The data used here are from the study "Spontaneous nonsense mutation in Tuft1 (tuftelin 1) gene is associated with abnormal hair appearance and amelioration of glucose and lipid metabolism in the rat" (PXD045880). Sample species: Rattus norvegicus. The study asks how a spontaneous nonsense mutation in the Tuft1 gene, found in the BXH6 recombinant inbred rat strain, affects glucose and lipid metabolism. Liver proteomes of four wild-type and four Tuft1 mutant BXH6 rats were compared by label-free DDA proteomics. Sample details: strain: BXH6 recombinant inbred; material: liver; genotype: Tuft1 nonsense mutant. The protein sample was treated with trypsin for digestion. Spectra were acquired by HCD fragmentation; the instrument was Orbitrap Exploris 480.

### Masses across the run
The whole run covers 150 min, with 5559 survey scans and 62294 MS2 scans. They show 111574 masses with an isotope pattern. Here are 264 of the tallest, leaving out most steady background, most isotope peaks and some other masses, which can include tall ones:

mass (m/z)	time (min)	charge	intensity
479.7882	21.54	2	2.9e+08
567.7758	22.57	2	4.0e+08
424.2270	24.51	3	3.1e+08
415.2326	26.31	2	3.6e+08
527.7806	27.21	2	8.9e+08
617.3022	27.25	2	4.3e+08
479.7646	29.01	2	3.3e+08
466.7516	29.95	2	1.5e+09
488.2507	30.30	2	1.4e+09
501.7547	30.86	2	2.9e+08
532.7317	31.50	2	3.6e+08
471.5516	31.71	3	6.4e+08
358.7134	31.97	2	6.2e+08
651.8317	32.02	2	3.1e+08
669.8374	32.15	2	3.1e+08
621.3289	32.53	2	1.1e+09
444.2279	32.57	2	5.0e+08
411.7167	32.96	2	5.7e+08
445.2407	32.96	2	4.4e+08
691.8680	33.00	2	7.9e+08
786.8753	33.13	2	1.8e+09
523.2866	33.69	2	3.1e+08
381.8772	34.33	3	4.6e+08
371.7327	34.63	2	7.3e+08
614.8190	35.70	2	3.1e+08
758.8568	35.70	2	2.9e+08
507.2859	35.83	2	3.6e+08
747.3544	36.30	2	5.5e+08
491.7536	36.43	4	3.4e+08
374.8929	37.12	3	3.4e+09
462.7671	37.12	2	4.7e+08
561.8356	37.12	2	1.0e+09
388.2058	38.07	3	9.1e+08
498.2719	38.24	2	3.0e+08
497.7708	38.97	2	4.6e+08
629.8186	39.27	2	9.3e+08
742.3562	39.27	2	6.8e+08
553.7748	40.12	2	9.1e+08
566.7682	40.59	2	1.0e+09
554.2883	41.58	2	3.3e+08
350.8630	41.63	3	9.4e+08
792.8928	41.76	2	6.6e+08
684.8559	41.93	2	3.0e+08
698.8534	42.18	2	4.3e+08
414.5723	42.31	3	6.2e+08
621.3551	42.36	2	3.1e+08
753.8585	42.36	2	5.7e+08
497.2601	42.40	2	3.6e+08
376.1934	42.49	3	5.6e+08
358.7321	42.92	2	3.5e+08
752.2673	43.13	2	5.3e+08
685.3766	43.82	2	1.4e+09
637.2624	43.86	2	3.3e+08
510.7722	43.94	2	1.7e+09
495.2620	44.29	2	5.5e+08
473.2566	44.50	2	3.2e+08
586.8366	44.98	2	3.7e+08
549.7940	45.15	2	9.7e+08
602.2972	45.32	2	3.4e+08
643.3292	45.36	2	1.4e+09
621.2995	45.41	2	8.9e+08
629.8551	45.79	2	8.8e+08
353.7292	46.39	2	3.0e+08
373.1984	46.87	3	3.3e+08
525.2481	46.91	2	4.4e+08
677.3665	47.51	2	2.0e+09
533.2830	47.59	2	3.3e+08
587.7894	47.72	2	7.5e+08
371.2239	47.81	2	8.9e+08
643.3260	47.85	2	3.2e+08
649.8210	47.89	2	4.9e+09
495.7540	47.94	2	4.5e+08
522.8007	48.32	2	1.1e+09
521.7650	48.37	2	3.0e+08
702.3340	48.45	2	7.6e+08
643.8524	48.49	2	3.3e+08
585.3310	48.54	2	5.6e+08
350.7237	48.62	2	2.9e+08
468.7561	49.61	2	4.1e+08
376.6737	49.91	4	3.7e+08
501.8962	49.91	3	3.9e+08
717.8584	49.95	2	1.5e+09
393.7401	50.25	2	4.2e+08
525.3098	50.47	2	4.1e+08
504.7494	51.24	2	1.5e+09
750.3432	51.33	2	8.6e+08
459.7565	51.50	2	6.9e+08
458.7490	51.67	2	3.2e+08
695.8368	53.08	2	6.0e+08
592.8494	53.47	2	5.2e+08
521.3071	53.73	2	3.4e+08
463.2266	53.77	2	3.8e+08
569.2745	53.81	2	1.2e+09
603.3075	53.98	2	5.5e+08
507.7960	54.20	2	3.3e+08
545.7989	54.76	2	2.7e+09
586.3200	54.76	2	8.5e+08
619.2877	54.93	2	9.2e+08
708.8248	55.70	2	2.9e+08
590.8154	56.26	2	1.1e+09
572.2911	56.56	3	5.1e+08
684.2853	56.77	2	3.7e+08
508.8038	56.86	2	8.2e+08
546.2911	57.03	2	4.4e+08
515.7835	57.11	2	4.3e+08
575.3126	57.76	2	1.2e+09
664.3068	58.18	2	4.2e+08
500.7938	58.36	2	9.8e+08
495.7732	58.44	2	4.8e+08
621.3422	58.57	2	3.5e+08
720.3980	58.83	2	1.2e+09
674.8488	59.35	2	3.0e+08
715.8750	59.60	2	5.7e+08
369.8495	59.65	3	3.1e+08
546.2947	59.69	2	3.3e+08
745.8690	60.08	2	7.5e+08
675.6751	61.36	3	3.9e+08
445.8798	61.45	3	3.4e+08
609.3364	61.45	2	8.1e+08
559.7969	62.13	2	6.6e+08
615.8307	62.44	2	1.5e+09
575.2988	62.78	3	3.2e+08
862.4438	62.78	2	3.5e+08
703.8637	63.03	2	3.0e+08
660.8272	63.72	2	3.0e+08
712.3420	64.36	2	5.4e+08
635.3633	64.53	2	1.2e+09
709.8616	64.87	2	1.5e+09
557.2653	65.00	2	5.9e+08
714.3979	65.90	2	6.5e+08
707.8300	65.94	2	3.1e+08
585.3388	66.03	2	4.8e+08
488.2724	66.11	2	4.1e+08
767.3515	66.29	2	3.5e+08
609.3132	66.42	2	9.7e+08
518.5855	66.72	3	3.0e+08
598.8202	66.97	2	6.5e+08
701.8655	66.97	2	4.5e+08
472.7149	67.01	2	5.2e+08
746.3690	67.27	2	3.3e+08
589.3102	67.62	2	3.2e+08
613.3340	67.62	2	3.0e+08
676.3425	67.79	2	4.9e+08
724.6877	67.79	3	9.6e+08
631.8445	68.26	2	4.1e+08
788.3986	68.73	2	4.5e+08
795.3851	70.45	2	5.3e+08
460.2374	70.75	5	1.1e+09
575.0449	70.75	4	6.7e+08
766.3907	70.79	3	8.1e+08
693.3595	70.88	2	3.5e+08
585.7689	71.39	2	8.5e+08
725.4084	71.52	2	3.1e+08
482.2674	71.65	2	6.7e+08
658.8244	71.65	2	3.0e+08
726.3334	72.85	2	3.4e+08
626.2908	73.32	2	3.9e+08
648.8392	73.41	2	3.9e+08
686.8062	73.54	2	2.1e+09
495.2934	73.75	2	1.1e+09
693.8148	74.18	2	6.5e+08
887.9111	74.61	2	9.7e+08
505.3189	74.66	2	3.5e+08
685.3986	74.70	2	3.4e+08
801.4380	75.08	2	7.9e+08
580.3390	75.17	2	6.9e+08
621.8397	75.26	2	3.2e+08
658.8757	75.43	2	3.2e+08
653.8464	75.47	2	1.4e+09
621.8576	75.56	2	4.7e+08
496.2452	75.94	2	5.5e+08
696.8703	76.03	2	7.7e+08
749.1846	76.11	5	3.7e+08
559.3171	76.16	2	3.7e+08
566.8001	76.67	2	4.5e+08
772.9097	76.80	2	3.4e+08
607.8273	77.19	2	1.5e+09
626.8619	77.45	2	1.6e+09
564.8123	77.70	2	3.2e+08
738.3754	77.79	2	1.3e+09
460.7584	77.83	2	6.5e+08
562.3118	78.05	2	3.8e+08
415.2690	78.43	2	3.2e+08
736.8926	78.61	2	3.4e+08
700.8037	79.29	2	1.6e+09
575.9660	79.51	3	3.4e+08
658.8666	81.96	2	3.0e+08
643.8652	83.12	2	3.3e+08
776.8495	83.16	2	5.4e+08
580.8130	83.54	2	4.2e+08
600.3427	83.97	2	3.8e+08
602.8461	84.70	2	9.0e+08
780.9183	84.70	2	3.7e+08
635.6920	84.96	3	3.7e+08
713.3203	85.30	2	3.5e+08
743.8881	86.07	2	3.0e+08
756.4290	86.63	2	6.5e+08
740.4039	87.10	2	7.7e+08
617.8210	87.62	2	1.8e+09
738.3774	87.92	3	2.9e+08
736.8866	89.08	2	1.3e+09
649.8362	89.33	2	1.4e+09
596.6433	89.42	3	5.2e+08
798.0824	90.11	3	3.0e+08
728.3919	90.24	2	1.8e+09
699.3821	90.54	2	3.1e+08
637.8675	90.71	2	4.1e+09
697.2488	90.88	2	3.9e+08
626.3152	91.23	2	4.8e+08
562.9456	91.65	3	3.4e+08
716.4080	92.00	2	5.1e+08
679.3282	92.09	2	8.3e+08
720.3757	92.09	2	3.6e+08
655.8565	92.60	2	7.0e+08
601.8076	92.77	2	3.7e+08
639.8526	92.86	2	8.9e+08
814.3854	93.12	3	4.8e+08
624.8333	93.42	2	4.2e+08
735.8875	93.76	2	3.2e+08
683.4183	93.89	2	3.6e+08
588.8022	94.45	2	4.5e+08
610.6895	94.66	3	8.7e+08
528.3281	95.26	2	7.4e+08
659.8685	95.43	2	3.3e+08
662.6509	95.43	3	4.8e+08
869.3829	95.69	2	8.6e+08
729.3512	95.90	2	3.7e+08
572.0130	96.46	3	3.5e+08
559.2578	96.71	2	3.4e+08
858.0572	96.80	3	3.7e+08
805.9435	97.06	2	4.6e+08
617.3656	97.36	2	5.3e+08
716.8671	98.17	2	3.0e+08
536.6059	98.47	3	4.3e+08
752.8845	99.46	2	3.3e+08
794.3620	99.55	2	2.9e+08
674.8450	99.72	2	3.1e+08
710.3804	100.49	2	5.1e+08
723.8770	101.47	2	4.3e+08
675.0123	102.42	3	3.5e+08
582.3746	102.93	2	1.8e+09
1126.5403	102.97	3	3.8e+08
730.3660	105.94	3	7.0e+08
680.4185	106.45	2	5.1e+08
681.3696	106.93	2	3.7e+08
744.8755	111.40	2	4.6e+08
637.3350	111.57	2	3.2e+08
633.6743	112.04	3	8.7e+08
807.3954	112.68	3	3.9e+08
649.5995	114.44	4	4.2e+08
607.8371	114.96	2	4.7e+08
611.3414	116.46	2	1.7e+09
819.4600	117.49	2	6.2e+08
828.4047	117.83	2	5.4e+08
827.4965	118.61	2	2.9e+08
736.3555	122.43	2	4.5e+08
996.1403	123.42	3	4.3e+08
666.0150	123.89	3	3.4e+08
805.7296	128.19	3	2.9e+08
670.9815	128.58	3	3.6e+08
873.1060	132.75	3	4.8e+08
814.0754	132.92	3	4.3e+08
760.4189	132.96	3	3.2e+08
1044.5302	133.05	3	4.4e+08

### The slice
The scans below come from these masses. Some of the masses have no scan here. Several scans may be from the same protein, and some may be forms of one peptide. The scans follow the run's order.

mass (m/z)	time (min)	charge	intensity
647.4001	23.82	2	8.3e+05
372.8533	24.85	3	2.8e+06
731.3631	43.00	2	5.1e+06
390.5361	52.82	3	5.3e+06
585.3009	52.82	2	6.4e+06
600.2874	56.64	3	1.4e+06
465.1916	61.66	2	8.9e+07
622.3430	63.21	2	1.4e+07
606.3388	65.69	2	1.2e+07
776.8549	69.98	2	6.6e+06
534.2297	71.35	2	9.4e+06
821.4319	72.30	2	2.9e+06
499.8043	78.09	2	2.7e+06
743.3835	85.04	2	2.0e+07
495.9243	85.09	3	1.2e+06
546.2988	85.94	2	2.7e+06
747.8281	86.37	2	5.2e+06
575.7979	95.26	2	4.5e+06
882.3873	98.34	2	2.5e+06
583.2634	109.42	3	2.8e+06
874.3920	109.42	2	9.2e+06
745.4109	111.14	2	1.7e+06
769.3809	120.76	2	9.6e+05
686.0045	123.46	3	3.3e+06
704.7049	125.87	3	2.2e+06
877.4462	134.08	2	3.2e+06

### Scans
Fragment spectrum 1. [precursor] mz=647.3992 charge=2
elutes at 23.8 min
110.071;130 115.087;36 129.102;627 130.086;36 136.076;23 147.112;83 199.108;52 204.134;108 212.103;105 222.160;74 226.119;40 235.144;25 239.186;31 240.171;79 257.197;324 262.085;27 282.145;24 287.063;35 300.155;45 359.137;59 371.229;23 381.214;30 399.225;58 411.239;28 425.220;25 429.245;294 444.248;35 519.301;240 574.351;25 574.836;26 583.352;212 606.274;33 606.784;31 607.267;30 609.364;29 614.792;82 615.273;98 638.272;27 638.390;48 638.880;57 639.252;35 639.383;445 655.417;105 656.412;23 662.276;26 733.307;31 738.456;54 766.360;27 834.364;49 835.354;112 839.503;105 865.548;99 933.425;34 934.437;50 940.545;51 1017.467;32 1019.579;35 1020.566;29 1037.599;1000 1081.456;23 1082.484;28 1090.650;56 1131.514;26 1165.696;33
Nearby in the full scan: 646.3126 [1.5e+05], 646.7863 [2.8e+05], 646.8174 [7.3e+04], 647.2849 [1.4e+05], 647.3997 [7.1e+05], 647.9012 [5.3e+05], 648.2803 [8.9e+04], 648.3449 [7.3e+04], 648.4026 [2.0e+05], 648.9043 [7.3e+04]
Fragment matches:
y1 +K	147.11
y2 +G	204.13
y4 +PQ	429.25
y6 +PL	639.38
y7 +V	738.46
y8 +T	839.50
y9 +T	940.55
y10 +P	1037.60
y10^2	519.30
y11 +K	1165.70
y11^2	583.35
b2 +KK	257.20
b6	655.42
b8 +PL	865.55
b10 +PQ	1090.65
b11^2 +G	574.35
y1-H2O	129.10
y1-NH3	130.09
y10-H2O	1019.58
y10-NH3	1020.57
y11-NH3^2	574.84
b2-H2O	239.19
b2-NH3	240.17
precursor-H2O^2	638.39
precursor-NH3^2	638.88
int PT	199.11
int PQ	226.12
int PTT-H2O	282.15
int PTT	300.16
int PTTV	399.23
int PTTVPL	609.36
Assignment: KKPTTVPLPQGK (0.99)
Source protein: SEC63 homolog, protein translocation regulator (Sec63, A0A8I5ZYJ9)

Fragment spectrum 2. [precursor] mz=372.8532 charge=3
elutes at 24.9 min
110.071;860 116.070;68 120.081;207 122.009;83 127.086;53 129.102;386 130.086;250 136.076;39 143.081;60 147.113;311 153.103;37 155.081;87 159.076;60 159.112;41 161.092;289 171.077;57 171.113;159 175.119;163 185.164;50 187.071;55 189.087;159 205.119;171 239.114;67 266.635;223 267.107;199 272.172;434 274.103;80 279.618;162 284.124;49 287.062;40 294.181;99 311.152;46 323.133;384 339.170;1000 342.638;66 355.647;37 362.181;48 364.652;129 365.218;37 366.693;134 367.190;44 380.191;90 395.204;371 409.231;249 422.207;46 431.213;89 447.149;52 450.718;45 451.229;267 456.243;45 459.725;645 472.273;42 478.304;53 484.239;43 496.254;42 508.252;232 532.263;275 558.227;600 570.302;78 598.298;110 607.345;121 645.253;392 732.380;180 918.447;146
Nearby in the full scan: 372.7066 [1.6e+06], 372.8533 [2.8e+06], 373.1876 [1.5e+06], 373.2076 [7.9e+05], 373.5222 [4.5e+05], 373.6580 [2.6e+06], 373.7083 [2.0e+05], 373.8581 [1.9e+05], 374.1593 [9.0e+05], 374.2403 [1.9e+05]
Fragment matches:
y1 +R	175.12
y3 +GY	395.20
y4 +H	532.26
y4^2	266.64
y6 +SL	732.38
y6^2	366.69
y7^2 +E	431.21
y8 +G	918.45
y8^2	459.73
y9^2 +P	508.25
y9^3	339.17
y7-H2O^2	422.21
y8-H2O^2	450.72
a2	171.11
int GES	274.10
int PGE	284.12
int PGESL	484.24
imm. H	110.07
imm. Y	136.08
Assignment: TPGESLHGYR (0.99)
Source protein: Transmembrane protein 214 (Tmem214, A1L1L2)

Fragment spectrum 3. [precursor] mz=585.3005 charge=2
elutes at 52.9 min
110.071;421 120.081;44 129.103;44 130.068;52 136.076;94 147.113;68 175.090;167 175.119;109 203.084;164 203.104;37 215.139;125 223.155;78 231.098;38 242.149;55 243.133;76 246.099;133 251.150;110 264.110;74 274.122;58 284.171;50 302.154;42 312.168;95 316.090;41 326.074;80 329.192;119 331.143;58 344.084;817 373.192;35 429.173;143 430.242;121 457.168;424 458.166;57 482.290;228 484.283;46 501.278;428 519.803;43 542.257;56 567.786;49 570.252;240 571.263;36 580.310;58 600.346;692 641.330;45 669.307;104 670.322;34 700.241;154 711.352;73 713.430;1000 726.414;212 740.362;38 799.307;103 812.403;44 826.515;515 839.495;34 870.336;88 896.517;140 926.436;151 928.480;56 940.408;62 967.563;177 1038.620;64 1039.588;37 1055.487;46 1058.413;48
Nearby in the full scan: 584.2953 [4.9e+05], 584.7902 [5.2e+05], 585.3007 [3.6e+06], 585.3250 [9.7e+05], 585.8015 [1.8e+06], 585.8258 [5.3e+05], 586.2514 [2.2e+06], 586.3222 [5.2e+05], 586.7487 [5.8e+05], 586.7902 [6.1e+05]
Fragment matches:
y1 +R	175.12
y3 +PG	329.19
y4 +T	430.24
y5 +A	501.28
y6 +V	600.35
y7 +L	713.43
y8 +L	826.52
y9^2 +H	482.29
b3 +GC[Methylthio]H	344.08
b4 +L	457.17
b5 +L	570.25
b7 +VA	740.36
y3-NH3	312.17
b3-H2O	326.07
a3	316.09
a4	429.17
a5	542.26
int HL-CO	223.16
int HL	251.15
imm. H	110.07
Assignment: GC[Methylthio]HLLVATPGR (0.99)
Source protein: RNA helicase (Ddx3y, A0A0G2K9N3)
Probably co-isolated: MAAGISLELHK/2 at m/z 585.32, with y1 147.11, b2 203.08, b3 274.12, y2 284.17, b4 331.14, y6 726.41, y7 839.50, y8 896.52, y9 967.56

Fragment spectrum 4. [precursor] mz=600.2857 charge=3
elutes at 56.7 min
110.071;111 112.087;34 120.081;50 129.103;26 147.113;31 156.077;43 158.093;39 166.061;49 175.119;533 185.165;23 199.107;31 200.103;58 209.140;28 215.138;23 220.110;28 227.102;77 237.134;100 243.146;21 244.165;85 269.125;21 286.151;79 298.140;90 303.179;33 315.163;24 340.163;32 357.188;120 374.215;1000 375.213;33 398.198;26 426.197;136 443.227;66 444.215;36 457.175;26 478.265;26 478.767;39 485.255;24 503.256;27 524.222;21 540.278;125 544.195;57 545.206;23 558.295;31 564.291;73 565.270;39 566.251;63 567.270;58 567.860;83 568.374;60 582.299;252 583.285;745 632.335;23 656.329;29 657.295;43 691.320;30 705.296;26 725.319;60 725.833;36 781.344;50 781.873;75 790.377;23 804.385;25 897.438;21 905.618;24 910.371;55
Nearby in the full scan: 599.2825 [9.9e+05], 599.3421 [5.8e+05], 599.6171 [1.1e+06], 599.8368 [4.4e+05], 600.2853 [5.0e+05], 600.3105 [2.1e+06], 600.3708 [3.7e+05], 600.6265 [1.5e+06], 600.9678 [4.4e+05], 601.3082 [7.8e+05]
Fragment matches:
y1 +R	175.12
y6	632.34
y7 +C[Methylthio]	781.34
y8 +E	910.37
y9^2 +H	524.22
y13^2	725.32
y14^2 +I	781.87
y15^3 +H	567.27
b2 +VH	237.13
y1-NH3	158.09
y2-H2O	286.15
a2	209.14
imm. H	110.07
imm. R-NH3	112.09
Assignment: VHITLSTHEC[Methylthio]AGLSER (0.90)
Source protein: Pterin-4-alpha-carbinolamine dehydratase (Pcbd1, P61459)

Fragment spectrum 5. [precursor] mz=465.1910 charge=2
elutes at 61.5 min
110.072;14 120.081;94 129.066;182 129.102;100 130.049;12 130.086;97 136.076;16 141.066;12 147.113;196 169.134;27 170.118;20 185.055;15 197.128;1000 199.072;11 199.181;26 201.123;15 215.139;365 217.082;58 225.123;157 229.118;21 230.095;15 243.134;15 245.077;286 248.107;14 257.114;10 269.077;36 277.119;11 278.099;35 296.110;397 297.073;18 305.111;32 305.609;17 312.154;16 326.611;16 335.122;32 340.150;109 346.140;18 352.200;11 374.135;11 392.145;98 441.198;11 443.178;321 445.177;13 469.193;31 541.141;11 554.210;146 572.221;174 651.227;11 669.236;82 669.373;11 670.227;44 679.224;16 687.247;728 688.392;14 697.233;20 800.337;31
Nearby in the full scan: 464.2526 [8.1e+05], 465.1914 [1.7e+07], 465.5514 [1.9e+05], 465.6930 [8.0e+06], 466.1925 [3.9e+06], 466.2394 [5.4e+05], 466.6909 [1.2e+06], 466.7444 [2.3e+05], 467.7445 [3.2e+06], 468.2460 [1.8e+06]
Fragment matches:
y1 +K	147.11
y2 +C[Methylthio]	296.11
y3 +F	443.18
y4 +E	572.22
y5 +D	687.25
y6 +I	800.34
b2 +EI	243.13
y1-H2O	129.10
y1-NH3	130.09
y4-H2O	554.21
y4-NH3^2	278.10
y5-H2O	669.24
y5-NH3	670.23
y5-H2O^2	335.12
b2-H2O	225.12
b3-H2O	340.15
b4-H2O	469.19
a2	215.14
int ID-CO	201.12
int DE-CO	217.08
int ID	229.12
int DE	245.08
int FC[Methylthio]-CO	269.08
int EF	277.12
int FC[Methylthio]	297.07
int DEF-H2O	374.14
int DEF	392.15
int DEFC[Methylthio]	541.14
imm. F	120.08
Assignment: EIDEFC[Methylthio]K (0.99)
Source protein: Sorbitol dehydrogenase (Sord, P27867)

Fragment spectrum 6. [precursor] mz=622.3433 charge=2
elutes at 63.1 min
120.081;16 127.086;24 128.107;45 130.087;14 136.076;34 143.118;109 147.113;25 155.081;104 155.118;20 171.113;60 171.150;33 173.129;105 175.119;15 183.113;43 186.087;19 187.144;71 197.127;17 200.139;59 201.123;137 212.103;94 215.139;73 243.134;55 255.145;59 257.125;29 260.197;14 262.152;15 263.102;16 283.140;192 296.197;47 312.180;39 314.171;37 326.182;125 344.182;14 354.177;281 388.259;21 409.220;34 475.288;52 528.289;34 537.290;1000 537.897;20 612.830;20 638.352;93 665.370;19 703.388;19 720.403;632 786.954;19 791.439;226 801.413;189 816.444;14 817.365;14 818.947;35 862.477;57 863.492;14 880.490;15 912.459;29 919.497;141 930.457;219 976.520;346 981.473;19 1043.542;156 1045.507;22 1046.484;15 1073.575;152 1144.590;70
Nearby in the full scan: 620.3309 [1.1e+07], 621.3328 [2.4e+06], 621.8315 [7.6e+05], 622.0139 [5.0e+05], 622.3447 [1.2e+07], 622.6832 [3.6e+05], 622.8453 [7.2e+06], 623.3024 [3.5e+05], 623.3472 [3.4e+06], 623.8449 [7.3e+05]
Fragment matches:
y1 +R	175.12
y2 +S	262.15
y3 +F	409.22
y6 +PTI	720.40
y7 +A	791.44
y8 +A	862.48
y9 +G	919.50
y10 +G	976.52
y11 +P	1073.58
y11^2	537.29
b2 +AV	171.11
y11-H2O^2	528.29
a2	143.12
int PG-CO	127.09
int PG	155.08
int GGA	186.09
int TI-CO	187.14
int VP	197.13
int PGG	212.10
int TI	215.14
int GGAA	257.13
int PGGA	283.14
int PGGAA	354.18
imm. F	120.08
Assignment: AVPGGAAPTIFSR (0.99)
Source protein: Histidine triad nucleotide binding protein 2 (Hint2, D4AB01)
Probably co-isolated: VTIEYYSQLK/2 at m/z 622.33, with y1 147.11, b2 201.12, y2 260.20, y4 475.29, y5 638.35, y6 801.41, y7 930.46, y8 1043.54, y9 1144.59

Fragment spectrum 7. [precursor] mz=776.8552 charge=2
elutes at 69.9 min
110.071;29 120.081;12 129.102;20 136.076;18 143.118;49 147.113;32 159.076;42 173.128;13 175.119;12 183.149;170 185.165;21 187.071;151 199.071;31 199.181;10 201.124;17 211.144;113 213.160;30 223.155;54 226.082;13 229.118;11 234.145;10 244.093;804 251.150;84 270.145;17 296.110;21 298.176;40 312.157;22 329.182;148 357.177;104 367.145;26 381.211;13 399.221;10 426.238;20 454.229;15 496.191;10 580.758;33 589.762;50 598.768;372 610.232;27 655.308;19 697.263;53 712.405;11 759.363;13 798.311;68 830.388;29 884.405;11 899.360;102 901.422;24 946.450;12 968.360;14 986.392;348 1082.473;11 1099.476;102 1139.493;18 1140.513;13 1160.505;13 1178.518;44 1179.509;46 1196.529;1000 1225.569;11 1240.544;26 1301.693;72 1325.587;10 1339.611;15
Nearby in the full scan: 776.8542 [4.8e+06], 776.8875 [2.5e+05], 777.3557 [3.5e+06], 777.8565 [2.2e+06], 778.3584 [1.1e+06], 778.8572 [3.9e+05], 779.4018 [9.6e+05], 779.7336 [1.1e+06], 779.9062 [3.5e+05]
Fragment matches:
y1 +K	147.11
y2 +C[Methylthio]	296.11
y3 +A	367.15
y4 +E	496.19
y5 +N	610.23
y6 +S	697.26
y7 +T	798.31
y8 +T	899.36
y9 +S	986.39
y10 +L	1099.48
y11 +P	1196.53
y11^2	598.77
y12^2 +L	655.31
b2 +DA	187.07
b3 +G	244.09
b4 +L	357.18
b5 +P	454.23
y1-H2O	129.10
y11-H2O	1178.52
y11-NH3	1179.51
y11-H2O^2	589.76
b3-H2O	226.08
a2	159.08
a4	329.18
int LS-CO	173.13
int LP-CO	183.15
int LS	201.12
int LP	211.14
int PLS	298.18
int PLST	399.22
Assignment: DAGLPLSTTSNEAC[Methylthio]K (0.99)
Source protein: Tetratricopeptide repeat protein 38 (Ttc38, D4ACL2)

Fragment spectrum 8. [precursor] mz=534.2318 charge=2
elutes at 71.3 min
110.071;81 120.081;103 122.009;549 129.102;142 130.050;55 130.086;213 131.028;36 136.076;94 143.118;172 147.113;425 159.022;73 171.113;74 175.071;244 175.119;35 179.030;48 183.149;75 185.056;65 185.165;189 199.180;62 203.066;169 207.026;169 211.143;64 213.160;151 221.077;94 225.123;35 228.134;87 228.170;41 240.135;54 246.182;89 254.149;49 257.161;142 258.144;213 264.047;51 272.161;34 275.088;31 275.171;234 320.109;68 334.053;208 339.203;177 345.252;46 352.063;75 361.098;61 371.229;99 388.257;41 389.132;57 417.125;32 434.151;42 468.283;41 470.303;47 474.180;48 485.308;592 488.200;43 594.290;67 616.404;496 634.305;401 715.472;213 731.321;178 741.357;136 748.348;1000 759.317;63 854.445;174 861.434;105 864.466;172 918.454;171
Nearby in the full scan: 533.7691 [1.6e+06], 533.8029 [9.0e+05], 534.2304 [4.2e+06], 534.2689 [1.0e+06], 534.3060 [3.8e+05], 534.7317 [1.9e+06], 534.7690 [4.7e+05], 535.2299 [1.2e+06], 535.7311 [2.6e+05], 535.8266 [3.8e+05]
Fragment matches:
y1 +K	147.11
y2 +Q	275.17
y3 +I	388.26
y4 +P	485.31
y5 +C[Methylthio]	634.31
y6 +N	748.35
y7 +I	861.43
y8 +G	918.45
b2 +C[Methylthio]G	207.03
b3 +I	320.11
b4 +N	434.15
y1-H2O	129.10
y1-NH3	130.09
y2-H2O	257.16
y2-NH3	258.14
y3-NH3	371.23
y4-NH3	468.28
y6-NH3	731.32
b4-NH3	417.13
a1	122.01
a2	179.03
int GI-CO	143.12
int GI	171.11
int PI-CO	183.15
int PI	211.14
int IN	228.13
int NC[Methylthio]	264.05
int PIQ	339.20
int NC[Methylthio]P	361.10
int INC[Methylthio]P	474.18
int C[Methylthio]PIQ	488.20
Assignment: C[Methylthio]GINC[Methylthio]PIQK (0.99)
Source protein: NPC intracellular cholesterol transporter 2 (Npc2, F7FJQ3)

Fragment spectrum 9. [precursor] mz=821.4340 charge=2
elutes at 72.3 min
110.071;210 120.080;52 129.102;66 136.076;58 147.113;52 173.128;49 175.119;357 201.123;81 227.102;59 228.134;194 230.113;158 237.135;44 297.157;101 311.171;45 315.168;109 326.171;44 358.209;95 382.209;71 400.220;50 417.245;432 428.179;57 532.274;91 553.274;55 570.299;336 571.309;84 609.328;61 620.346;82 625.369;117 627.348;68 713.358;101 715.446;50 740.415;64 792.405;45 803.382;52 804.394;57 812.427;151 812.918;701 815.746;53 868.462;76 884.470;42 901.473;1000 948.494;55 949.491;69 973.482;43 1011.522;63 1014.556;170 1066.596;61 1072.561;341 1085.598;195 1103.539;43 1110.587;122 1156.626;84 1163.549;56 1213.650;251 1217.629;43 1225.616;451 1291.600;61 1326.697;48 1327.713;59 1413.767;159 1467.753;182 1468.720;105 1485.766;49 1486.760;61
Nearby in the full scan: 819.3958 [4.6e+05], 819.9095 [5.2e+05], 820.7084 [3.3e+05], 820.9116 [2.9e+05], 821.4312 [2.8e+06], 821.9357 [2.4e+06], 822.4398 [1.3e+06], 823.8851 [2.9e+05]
Fragment matches:
y1 +R	175.12
y3 +LE	417.25
y4 +D	532.27
y9	973.48
y10 +V	1072.56
y14	1485.77
b5	570.30
b7 +VA	740.42
b9 +GA	868.46
b11 +LE	1110.59
b12 +D	1225.62
b14 +LE	1467.75
y3-NH3	400.22
y14-NH3	1468.72
b5-NH3	553.27
precursor-H2O^2	812.43
precursor-NH3^2	812.92
int VAG	228.13
y14+i	1486.76
Assignment: RLQGDVAGALEDLER (0.99)
Source protein: Tetratricopeptide repeat protein 36 (Ttc36, Q66H45)

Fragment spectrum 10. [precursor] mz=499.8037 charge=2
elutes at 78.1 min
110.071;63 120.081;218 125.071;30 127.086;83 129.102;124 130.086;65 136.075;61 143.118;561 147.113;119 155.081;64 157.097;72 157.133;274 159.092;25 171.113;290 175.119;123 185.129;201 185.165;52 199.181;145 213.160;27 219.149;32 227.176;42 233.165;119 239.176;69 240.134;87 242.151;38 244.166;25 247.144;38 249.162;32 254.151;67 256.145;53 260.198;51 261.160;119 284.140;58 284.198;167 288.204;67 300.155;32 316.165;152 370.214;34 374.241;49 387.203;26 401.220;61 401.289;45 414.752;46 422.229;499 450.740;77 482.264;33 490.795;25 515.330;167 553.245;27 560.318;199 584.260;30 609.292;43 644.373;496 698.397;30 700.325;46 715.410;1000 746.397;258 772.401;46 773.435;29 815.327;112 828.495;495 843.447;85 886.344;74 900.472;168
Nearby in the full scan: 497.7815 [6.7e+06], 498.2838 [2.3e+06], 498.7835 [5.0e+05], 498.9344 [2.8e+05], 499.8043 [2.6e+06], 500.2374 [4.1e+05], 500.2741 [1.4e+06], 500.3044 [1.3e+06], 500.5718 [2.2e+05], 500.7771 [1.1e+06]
Fragment matches:
y1 +R	175.12
y2 +L	288.20
y3 +L	401.29
y4 +N	515.33
y5 +E	644.37
y6 +A	715.41
y7 +L	828.50
y7^2	414.75
b2 +GL	171.11
b3 +L	284.20
a2	143.12
precursor-H2O^2	490.80
int LA-CO	157.13
int LA	185.13
int LL-CO	199.18
int LL	227.18
Assignment: GLLAENLLR (0.99)
Source protein: Dipeptidase 1 (Dpep1, P31430)
Probably co-isolated: VGPWWNIK/2 at m/z 500.27, with y1 147.11, b2 157.10, b3 254.15, y2 260.20, y3 374.24, y4 560.32, y5 746.40, y6 843.45, y7 900.47

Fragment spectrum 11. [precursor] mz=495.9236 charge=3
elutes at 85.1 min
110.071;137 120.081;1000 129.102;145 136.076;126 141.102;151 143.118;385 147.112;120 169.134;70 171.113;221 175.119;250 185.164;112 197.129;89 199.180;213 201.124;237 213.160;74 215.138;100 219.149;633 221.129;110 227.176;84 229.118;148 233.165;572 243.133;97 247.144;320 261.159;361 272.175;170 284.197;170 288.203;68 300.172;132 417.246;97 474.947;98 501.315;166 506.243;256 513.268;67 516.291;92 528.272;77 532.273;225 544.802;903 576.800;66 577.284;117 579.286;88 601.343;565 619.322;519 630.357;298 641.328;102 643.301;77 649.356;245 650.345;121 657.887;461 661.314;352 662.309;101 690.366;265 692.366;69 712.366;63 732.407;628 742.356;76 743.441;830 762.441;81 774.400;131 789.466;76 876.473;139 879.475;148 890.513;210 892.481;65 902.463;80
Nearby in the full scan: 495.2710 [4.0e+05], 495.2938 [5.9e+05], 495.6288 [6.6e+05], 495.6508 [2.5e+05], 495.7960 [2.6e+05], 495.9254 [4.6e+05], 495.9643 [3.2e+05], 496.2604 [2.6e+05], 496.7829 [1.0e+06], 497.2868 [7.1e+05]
Compared with scan 9, the neutral mass is about 156.10 Da lighter. Recurring here: that scan's y1, y3 and y4. Shifted by that mass: that scan's b9 to 712.37 (b8 here).
Fragment matches:
y1 +R	175.12
y3 +LE	417.25
y4 +D	532.27
y5 +E	661.31
y6 +L	774.40
y8 +GA	902.46
b5	513.27
b7 +AG	641.33
b8 +A	712.37
y5-H2O	643.30
y10-NH3^2	528.27
Assignment: LQGDVAGALEDLER (0.90)
Source protein: Tetratricopeptide repeat protein 36 (Ttc36, Q66H45)

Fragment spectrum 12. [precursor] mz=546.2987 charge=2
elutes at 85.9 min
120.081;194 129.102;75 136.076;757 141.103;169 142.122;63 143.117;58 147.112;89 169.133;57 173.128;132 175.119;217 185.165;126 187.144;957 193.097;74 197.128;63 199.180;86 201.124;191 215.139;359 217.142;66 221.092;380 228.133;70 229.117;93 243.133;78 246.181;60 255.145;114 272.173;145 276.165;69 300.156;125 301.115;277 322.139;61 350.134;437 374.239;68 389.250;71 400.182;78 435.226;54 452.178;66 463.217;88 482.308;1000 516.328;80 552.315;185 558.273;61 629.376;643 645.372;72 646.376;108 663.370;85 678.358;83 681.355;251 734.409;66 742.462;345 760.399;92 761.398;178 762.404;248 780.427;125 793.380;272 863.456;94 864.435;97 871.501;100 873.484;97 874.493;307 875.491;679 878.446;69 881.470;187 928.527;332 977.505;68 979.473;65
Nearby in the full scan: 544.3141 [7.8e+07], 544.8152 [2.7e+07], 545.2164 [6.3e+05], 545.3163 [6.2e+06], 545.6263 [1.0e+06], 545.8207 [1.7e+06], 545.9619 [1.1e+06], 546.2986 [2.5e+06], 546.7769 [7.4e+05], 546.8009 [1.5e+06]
Fragment matches:
y1 +R	175.12
y2 +P	272.17
y4 +PL	482.31
y5 +F	629.38
y6 +L	742.46
y7 +E	871.50
y8 +G	928.53
b2 +YG	221.09
b3 +E	350.13
b4 +L	463.22
y2-NH3	255.15
a2	193.10
a3	322.14
a4	435.23
int EL-CO	215.14
int EL	243.13
int GEL	300.16
imm. F	120.08
imm. Y	136.08
Assignment: YGELFPLPR (0.99)
Source protein: tryptophan--tRNA ligase (Wars2, F1M8H2)

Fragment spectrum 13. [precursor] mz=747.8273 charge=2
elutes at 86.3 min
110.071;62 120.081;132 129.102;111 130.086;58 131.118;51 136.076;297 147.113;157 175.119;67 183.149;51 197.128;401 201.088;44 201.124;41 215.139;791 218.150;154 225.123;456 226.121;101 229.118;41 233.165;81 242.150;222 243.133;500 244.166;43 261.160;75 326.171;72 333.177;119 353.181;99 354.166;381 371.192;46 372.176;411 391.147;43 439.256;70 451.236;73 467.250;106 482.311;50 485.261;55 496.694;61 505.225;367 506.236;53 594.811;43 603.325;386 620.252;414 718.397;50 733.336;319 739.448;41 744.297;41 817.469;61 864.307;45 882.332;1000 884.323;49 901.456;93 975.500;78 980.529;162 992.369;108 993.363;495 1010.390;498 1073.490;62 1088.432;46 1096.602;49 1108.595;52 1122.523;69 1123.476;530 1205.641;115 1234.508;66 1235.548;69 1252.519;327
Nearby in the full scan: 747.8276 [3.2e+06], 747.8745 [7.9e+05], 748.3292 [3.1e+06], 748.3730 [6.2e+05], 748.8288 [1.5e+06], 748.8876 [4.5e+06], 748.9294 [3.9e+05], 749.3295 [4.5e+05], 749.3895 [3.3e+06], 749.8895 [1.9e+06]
Fragment matches:
y1 +K	147.11
y2 +A	218.15
y3 +D	333.18
y5 +GD	505.23
y6 +D	620.25
y7 +L	733.34
y8 +C[Methylthio]	882.33
y9 +Q	1010.39
y10 +L	1123.48
y11 +E	1252.52
b2 +EL	243.13
b3 +E	372.18
b4 +L	485.26
y1-H2O	129.10
y1-NH3	130.09
y2-NH3	201.12
y9-NH3	993.36
y9-H2O^2	496.69
y11-H2O	1234.51
b2-H2O	225.12
b3-H2O	354.17
b4-H2O	467.25
a2	215.14
int LD	229.12
int LQ	242.15
int ELQ-H2O	353.18
int ELQ	371.19
int LQC[Methylthio]	391.15
Assignment: ELELQC[Methylthio]LDGDDAK (0.99)
Source protein: Band 3 anion transport protein (Slc4a1, P23562)

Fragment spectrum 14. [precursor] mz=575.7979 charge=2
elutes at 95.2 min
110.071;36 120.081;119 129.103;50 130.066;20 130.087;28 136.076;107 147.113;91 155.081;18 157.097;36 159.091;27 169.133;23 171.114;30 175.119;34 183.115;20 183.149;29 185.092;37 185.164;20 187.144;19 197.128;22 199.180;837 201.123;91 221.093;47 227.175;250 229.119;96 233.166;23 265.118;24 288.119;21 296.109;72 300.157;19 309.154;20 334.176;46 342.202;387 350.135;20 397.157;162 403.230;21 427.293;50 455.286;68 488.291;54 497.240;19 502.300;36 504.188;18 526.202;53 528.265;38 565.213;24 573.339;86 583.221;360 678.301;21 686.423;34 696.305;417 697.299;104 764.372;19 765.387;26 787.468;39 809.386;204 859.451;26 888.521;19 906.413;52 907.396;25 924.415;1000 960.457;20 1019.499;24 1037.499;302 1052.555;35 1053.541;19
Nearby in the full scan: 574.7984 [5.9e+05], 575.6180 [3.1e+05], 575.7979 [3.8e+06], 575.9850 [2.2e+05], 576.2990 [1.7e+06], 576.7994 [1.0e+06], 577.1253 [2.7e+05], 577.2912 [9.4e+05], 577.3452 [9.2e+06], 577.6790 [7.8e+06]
Fragment matches:
y1 +K	147.11
y2 +C[Methylthio]	296.11
y3 +T	397.16
y4 +E	526.20
y5 +G	583.22
y6 +L	696.31
y7 +I	809.39
y8 +D	924.42
y9 +L	1037.50
b2 +IL	227.18
b3 +D	342.20
b4 +I	455.29
y1-H2O	129.10
y1-NH3	130.09
y5-H2O	565.21
y6-H2O	678.30
y8-H2O	906.41
y8-NH3	907.40
a2	199.18
a4	427.29
int LG	171.11
int LD-CO	201.12
int LD	229.12
int GET	288.12
int LGE	300.16
Assignment: ILDILGETC[Methylthio]K (0.99)
Source protein: Scaffold attachment factor B1 (Safb, O88453)

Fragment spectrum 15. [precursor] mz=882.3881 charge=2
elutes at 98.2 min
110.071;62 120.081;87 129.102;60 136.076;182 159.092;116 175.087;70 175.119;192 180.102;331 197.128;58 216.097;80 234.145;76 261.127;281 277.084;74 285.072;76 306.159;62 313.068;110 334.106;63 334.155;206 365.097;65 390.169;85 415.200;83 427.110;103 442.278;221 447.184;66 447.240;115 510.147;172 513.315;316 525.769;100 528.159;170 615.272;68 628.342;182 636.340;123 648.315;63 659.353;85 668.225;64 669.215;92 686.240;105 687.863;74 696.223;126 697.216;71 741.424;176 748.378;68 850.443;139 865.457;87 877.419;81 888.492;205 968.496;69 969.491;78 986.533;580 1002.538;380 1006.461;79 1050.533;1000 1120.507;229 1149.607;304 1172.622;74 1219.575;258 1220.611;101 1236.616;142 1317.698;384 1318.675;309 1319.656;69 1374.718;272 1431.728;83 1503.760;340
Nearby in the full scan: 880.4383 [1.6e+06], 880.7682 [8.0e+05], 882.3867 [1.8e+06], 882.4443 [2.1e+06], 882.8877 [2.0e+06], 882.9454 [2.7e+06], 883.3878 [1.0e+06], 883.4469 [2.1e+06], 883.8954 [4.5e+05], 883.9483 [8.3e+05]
Fragment matches:
y2 +SK	234.15
y6	636.34
y10	1050.53
y10^2	525.77
y11 +W	1236.62
b2 +YC[Methylthio]	313.07
b3 +N	427.11
b4 +T	528.16
y1-H2O	129.10
y10-CH4SO	986.53
y11-CH4SO	1172.62
y11-NH3	1219.58
y12-H2O	1319.66
b4-H2O	510.15
b5-H2O	696.22
b5-NH3	697.22
a2	285.07
int C[Methylthio]NT	365.10
int PM[Oxidation]AV	415.20
imm. Y	136.08
imm. W	159.09
Assignment: YC[Methylthio]NTWPM[Oxidation]AVSMLASK (0.90)
Source protein: Sorbitol dehydrogenase (Sord, P27867)
Probably co-isolated: FWLVVNEEGNMVTAR/2 at m/z 882.93, with y1 175.12, b2 334.16, b3 447.24, y7 748.38, y8 877.42, y9 1006.46, y10 1120.51, y13 1431.73

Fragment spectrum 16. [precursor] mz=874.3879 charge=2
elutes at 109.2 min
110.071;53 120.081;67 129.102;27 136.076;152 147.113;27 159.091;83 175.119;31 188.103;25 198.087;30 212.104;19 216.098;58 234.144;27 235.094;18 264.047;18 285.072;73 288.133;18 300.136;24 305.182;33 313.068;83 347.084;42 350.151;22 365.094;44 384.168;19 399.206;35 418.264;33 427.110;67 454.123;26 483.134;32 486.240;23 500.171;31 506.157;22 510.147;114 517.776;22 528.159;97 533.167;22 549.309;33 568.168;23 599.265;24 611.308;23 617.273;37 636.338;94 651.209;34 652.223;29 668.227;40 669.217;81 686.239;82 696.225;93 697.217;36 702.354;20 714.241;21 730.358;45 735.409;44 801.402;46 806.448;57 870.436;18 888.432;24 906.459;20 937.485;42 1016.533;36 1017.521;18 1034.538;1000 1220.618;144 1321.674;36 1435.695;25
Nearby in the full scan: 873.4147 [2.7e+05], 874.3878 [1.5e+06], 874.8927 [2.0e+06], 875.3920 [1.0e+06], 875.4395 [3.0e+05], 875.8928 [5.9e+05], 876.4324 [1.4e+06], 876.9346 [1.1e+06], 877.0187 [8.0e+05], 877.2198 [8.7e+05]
Compared with scan 15, this peptide measures about 16.00 Da lighter. Recurring here: scan 15's b2, b3, b4, y2 and y6. Moved by the same mass, divided by the ion's charge: scan 15's y10 to 1034.54, y10^2 to 517.78, y11 to 1220.62.
Fragment matches:
y1 +K	147.11
y2 +S	234.14
y3 +A	305.18
y4 +L	418.26
y5 +M	549.31
y6 +S	636.34
y7 +V	735.41
y8 +A	806.45
y9 +M	937.49
y10 +P	1034.54
y10^2	517.78
y11 +W	1220.62
y12 +T	1321.67
y13 +N	1435.70
b2 +YC[Methylthio]	313.07
b3 +N	427.11
b4 +T	528.16
b5 +W	714.24
y1-H2O	129.10
y10-H2O	1016.53
y10-NH3	1017.52
b4-H2O	510.15
b5-H2O	696.23
b5-NH3	697.22
a2	285.07
a5	686.24
int NT-CO	188.10
int NT-H2O	198.09
int NT	216.10
int C[Methylthio]N	264.05
int TW	288.13
int PMA	300.14
int C[Methylthio]NT-H2O	347.08
int C[Methylthio]NT	365.09
int PMAV	399.21
int PMAVS	486.24
imm. Y	136.08
imm. W	159.09
Assignment: YC[Methylthio]NTWPMAVSMLASK (0.99)
Source protein: Sorbitol dehydrogenase (Sord, P27867)

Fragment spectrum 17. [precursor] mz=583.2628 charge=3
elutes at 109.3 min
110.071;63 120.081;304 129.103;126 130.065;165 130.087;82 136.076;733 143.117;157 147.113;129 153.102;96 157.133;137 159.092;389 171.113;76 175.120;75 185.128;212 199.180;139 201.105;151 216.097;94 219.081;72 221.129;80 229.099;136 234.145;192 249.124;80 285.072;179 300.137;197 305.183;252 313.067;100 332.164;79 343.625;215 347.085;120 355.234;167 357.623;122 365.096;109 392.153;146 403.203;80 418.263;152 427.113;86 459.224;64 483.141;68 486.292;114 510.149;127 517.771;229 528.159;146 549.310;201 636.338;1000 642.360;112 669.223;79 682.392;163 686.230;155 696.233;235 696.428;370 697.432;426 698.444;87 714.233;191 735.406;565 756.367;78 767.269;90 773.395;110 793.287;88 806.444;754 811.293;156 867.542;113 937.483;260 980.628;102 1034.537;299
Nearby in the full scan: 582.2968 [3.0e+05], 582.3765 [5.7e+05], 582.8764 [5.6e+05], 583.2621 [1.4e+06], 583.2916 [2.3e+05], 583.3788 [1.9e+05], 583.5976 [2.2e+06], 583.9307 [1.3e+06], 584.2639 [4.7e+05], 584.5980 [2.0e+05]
Same neutral mass as scan 16, in a different charge state and at about the same time. The peaks in common include scan 16's y4, y5, y6, y7, y8, y9, y10 and y10^2.
Fragment matches:
y1 +K	147.11
y2 +S	234.15
y3 +A	305.18
y4 +L	418.26
y5 +M	549.31
y6 +S	636.34
y7 +V	735.41
y8 +A	806.44
y9 +M	937.48
y10 +P	1034.54
y10^2	517.77
b2 +YC[Methylthio]	313.07
b3 +N	427.11
b4 +T	528.16
b5 +W	714.23
b6 +P	811.29
y1-H2O	129.10
y1-NH3	130.09
b4-H2O	510.15
b5-H2O	696.23
b6-H2O	793.29
a2	285.07
int AV-CO	143.12
int LA-CO	157.13
int AV	171.11
int LA	185.13
int PM-CO	201.11
int NT	216.10
int SM	219.08
int PM	229.10
int PMA	300.14
int SML	332.16
int C[Methylthio]NT-H2O	347.09
int C[Methylthio]NT	365.10
int SMLA	403.20
imm. Y	136.08
imm. W	159.09
Assignment: YC[Methylthio]NTWPMAVSMLASK (0.99)
Source protein: Sorbitol dehydrogenase (Sord, P27867)

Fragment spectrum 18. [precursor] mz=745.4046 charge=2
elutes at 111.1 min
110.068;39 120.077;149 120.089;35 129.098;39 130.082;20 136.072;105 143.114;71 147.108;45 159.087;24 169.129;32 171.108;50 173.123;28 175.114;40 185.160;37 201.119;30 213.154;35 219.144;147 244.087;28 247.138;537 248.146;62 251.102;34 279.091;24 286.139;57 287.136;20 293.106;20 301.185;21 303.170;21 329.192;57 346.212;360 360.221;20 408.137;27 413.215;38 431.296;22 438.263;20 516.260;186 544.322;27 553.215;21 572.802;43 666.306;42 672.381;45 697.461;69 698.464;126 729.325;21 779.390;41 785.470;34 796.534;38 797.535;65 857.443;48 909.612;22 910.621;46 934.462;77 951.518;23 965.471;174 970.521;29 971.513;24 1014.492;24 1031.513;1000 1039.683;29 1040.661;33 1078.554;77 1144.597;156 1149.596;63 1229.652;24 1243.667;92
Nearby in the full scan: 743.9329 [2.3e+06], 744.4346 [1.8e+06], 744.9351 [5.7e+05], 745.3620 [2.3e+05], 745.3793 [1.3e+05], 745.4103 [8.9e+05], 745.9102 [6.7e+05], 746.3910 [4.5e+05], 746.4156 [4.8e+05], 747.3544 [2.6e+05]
Fragment matches:
y4	544.32
y5 +Q	672.38
y6 +I	785.47
y7 +C[Methylthio]	934.46
y8 +P	1031.51
y8^2	516.26
y9 +L	1144.60
y9^2	572.80
y10 +V	1243.67
b3 +VFV	346.21
y8-NH3	1014.49
Assignment: VFVLPC[Methylthio]IQQIQR (0.99)
Source protein: Flotillin-1 (Flot1, Q9Z1E1)
Probably co-isolated: VNQAIWLLC[Methylthio]TGAR/2 at m/z 745.89, with b4 413.22, y6 666.31, y7 779.39, y8 965.47, y9 1078.55, y10 1149.60

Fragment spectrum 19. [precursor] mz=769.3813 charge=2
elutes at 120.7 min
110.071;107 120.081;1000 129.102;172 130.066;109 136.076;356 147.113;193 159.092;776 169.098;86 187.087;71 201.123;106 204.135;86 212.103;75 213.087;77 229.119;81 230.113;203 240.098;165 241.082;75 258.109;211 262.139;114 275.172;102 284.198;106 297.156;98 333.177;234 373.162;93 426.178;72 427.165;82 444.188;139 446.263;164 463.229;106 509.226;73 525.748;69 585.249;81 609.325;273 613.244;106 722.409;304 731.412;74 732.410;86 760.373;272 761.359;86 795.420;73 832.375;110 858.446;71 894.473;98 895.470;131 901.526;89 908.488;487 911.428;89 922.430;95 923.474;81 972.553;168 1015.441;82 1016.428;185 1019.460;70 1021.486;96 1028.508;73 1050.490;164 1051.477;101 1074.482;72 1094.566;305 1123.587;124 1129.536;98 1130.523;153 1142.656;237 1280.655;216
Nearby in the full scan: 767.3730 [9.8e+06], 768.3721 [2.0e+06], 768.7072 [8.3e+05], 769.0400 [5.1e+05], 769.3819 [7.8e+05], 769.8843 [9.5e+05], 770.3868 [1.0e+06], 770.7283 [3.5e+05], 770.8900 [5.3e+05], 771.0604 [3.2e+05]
Fragment matches:
y1 +K	147.11
y2 +D	262.14
y3 +A	333.18
y4 +I	446.26
y5 +Y	609.33
y6 +L	722.41
y7 +W	908.49
y8 +W	1094.57
y9 +W	1280.66
b2 +QE	258.11
b3 +W	444.19
y1-H2O	129.10
b2-H2O	240.10
b2-NH3	241.08
b3-H2O	426.18
b3-NH3	427.17
b4-NH3	613.24
b6-H2O	911.43
b7-H2O	1074.48
a2	230.11
precursor-H2O^2	760.37
imm. Y	136.08
imm. W	159.09
Assignment: QEWWWLYIADK (0.99)
Source protein: SEC63 homolog, protein translocation regulator (Sec63, A0A8I5ZYJ9)

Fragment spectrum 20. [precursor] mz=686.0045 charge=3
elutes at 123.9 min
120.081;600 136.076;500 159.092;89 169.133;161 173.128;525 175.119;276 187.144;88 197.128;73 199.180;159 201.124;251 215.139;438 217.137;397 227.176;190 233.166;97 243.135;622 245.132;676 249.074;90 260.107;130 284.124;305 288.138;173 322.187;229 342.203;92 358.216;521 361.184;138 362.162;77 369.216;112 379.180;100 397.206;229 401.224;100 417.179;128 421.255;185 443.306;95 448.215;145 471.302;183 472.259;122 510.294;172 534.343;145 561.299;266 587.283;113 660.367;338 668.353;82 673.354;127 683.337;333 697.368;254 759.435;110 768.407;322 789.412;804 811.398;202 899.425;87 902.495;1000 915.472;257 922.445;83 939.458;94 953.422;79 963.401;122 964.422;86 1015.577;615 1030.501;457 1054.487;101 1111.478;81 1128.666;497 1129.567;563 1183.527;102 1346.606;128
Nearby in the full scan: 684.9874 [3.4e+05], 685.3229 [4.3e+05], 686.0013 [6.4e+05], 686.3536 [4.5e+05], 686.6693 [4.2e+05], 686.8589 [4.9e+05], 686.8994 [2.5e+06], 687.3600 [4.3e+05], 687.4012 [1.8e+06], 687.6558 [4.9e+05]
Fragment matches:
y1 +R	175.12
y2 +F	322.19
y3 +V	421.26
y4 +L	534.34
y5 +C[Methylthio]	683.34
y6 +Q	811.40
y7 +Q	939.46
y8 +D	1054.49
y9 +E	1183.53
y10 +Y	1346.61
b2 +SL	201.12
b4 +PA	369.22
y7-NH3	922.45
a2	173.13
int PAD	284.12
int DIL	342.20
int LPAD	397.21
int PADIL	510.29
int PADILY	673.35
imm. F	120.08
imm. Y	136.08
Assignment: SLPADILYEDQQC[Methylthio]LVFR (0.99)
Source protein: Histidine triad nucleotide binding protein 2 (Hint2, D4AB01)
Probably co-isolated: LMLLLEVISGER/2 at m/z 686.90, with b2 245.13, b3 358.22, y3 361.18, y4 448.22, b4 471.30, y5 561.30, y6 660.37, y7 789.41, y8 902.50, y9 1015.58, y10 1128.67

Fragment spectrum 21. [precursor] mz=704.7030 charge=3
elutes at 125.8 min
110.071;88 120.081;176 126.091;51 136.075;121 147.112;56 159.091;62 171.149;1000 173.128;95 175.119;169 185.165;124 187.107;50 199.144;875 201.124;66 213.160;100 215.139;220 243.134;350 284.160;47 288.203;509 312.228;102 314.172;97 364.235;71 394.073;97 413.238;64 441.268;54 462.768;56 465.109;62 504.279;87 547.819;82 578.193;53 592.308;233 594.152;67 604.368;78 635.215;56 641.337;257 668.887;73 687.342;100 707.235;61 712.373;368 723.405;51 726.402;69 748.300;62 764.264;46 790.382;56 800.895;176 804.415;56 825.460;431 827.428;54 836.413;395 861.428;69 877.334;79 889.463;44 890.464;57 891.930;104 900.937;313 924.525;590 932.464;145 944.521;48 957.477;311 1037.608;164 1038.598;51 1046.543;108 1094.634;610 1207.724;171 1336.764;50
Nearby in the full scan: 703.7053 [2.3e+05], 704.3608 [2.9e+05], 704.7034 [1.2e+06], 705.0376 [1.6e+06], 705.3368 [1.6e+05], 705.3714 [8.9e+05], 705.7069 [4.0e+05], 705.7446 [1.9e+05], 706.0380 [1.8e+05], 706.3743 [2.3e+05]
Fragment matches:
y1 +R	175.12
y2 +L	288.20
y4 +TD	504.28
y5 +H	641.34
y6 +A	712.37
y7 +L	825.46
y7^2	413.24
y8 +V	924.53
y8^2	462.77
y9 +I	1037.61
y10 +G	1094.63
y10^2	547.82
y11 +L	1207.72
y11^2	604.37
y12 +E	1336.76
y12^2	668.89
y13^2 +D	726.40
y14^2 +C[Methylthio]	800.90
y15^2 +A	836.41
y16^2 +E	900.94
y17^2 +I	957.48
b2 +VV	199.14
b3 +I	312.23
b4 +E	441.27
y16-H2O^2	891.93
a2	171.15
int VI-CO	185.17
int VI	213.16
int IE-CO	215.14
int IE	243.13
int IEA	314.17
int C[Methylthio]DE	394.07
int EAC[Methylthio]D	465.11
imm. H	110.07
Assignment: VVIEAC[Methylthio]DELGIVLAHTDLR (0.99)
Source protein: Bifunctional purine biosynthesis protein ATIC (Atic, O35567)

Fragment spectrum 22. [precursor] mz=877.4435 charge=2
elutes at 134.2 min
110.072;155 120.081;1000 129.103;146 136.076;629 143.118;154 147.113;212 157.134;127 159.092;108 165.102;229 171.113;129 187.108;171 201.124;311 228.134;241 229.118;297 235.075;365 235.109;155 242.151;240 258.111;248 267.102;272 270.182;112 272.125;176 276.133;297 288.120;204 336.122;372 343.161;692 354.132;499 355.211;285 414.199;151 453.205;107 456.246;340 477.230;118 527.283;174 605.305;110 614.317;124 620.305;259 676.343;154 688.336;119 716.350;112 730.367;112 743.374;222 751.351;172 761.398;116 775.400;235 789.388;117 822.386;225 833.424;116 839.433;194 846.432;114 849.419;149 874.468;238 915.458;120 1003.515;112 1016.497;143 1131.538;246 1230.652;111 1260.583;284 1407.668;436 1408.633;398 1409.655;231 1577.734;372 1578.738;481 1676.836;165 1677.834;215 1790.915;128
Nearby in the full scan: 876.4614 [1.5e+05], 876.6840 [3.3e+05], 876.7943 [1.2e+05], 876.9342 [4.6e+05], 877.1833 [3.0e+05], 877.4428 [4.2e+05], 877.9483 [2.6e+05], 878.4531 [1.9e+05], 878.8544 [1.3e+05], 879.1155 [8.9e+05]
Fragment matches:
y2 +M[Oxidation]T	267.10
y3 +S	354.13
y4 +V	453.21
y7 +QVA	751.35
b2 +DI	229.12
b3 +N	343.16
b4 +L	456.25
b5 +A	527.28
b6 +S	614.32
b7 +F	761.40
b8 +I	874.47
b9 +E	1003.52
b11 +QV	1230.65
y3-H2O	336.12
y6-H2O	605.31
b7-H2O	743.37
a2	201.12
int VAV	270.18
imm. F	120.08
Assignment: DINLASFIEQVAVSM[Oxidation]T (0.99)
Source protein: Pterin-4-alpha-carbinolamine dehydratase (Pcbd1, P61459)

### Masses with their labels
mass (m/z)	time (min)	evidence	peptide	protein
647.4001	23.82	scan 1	KKPTTVPLPQGK	Sec63
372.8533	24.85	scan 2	TPGESLHGYR	Tmem214
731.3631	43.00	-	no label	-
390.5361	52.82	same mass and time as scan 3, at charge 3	GC[Methylthio]HLLVATPGR	Ddx3y
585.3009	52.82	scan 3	GC[Methylthio]HLLVATPGR	Ddx3y
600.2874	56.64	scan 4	VHITLSTHEC[Methylthio]AGLSER	Pcbd1
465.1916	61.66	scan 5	EIDEFC[Methylthio]K	Sord
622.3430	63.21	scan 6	AVPGGAAPTIFSR	Hint2
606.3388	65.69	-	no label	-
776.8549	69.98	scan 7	DAGLPLSTTSNEAC[Methylthio]K	Ttc38
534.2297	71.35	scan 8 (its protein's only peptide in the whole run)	C[Methylthio]GINC[Methylthio]PIQK	Npc2 (rests on one peptide)
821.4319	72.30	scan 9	RLQGDVAGALEDLER	Ttc36
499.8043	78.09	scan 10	GLLAENLLR	Dpep1
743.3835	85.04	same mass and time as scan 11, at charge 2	LQGDVAGALEDLER	Ttc36
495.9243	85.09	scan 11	LQGDVAGALEDLER	Ttc36
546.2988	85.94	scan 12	YGELFPLPR	Wars2
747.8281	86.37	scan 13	ELELQC[Methylthio]LDGDDAK	Slc4a1
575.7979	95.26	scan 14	ILDILGETC[Methylthio]K	Safb
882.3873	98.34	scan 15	YC[Methylthio]NTWPM[Oxidation]AVSMLASK	Sord
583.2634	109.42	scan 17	YC[Methylthio]NTWPMAVSMLASK	Sord
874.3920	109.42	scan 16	YC[Methylthio]NTWPMAVSMLASK	Sord
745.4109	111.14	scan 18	VFVLPC[Methylthio]IQQIQR	Flot1
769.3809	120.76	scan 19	QEWWWLYIADK	Sec63
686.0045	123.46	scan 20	SLPADILYEDQQC[Methylthio]LVFR	Hint2
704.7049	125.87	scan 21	VVIEAC[Methylthio]DELGIVLAHTDLR	Atic
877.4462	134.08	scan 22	DINLASFIEQVAVSM[Oxidation]T	Pcbd1

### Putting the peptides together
- Scans 1 and 19: 2 peptides of SEC63 homolog, protein translocation regulator (Sec63, A0A8I5ZYJ9). These scans cover residues 534-545 and 648-658 of its 760 residues.
- Scans 4 and 22: 2 peptides of Pterin-4-alpha-carbinolamine dehydratase (Pcbd1, P61459). These scans cover residues 73-104 of its 104 residues.
- Scans 5, 15, 16 and 17: 2 peptides of Sorbitol dehydrogenase (Sord, P27867). These scans cover residues 101-107 and 300-314 of its 357 residues.
- Scans 6 and 20: 2 peptides of Histidine triad nucleotide binding protein 2 (Hint2, D4AB01). These scans cover residues 72-84 and 89-105 of its 189 residues.
- Scans 9 and 11: 2 peptides of Tetratricopeptide repeat protein 36 (Ttc36, Q66H45). These scans cover residues 93-107 of its 186 residues.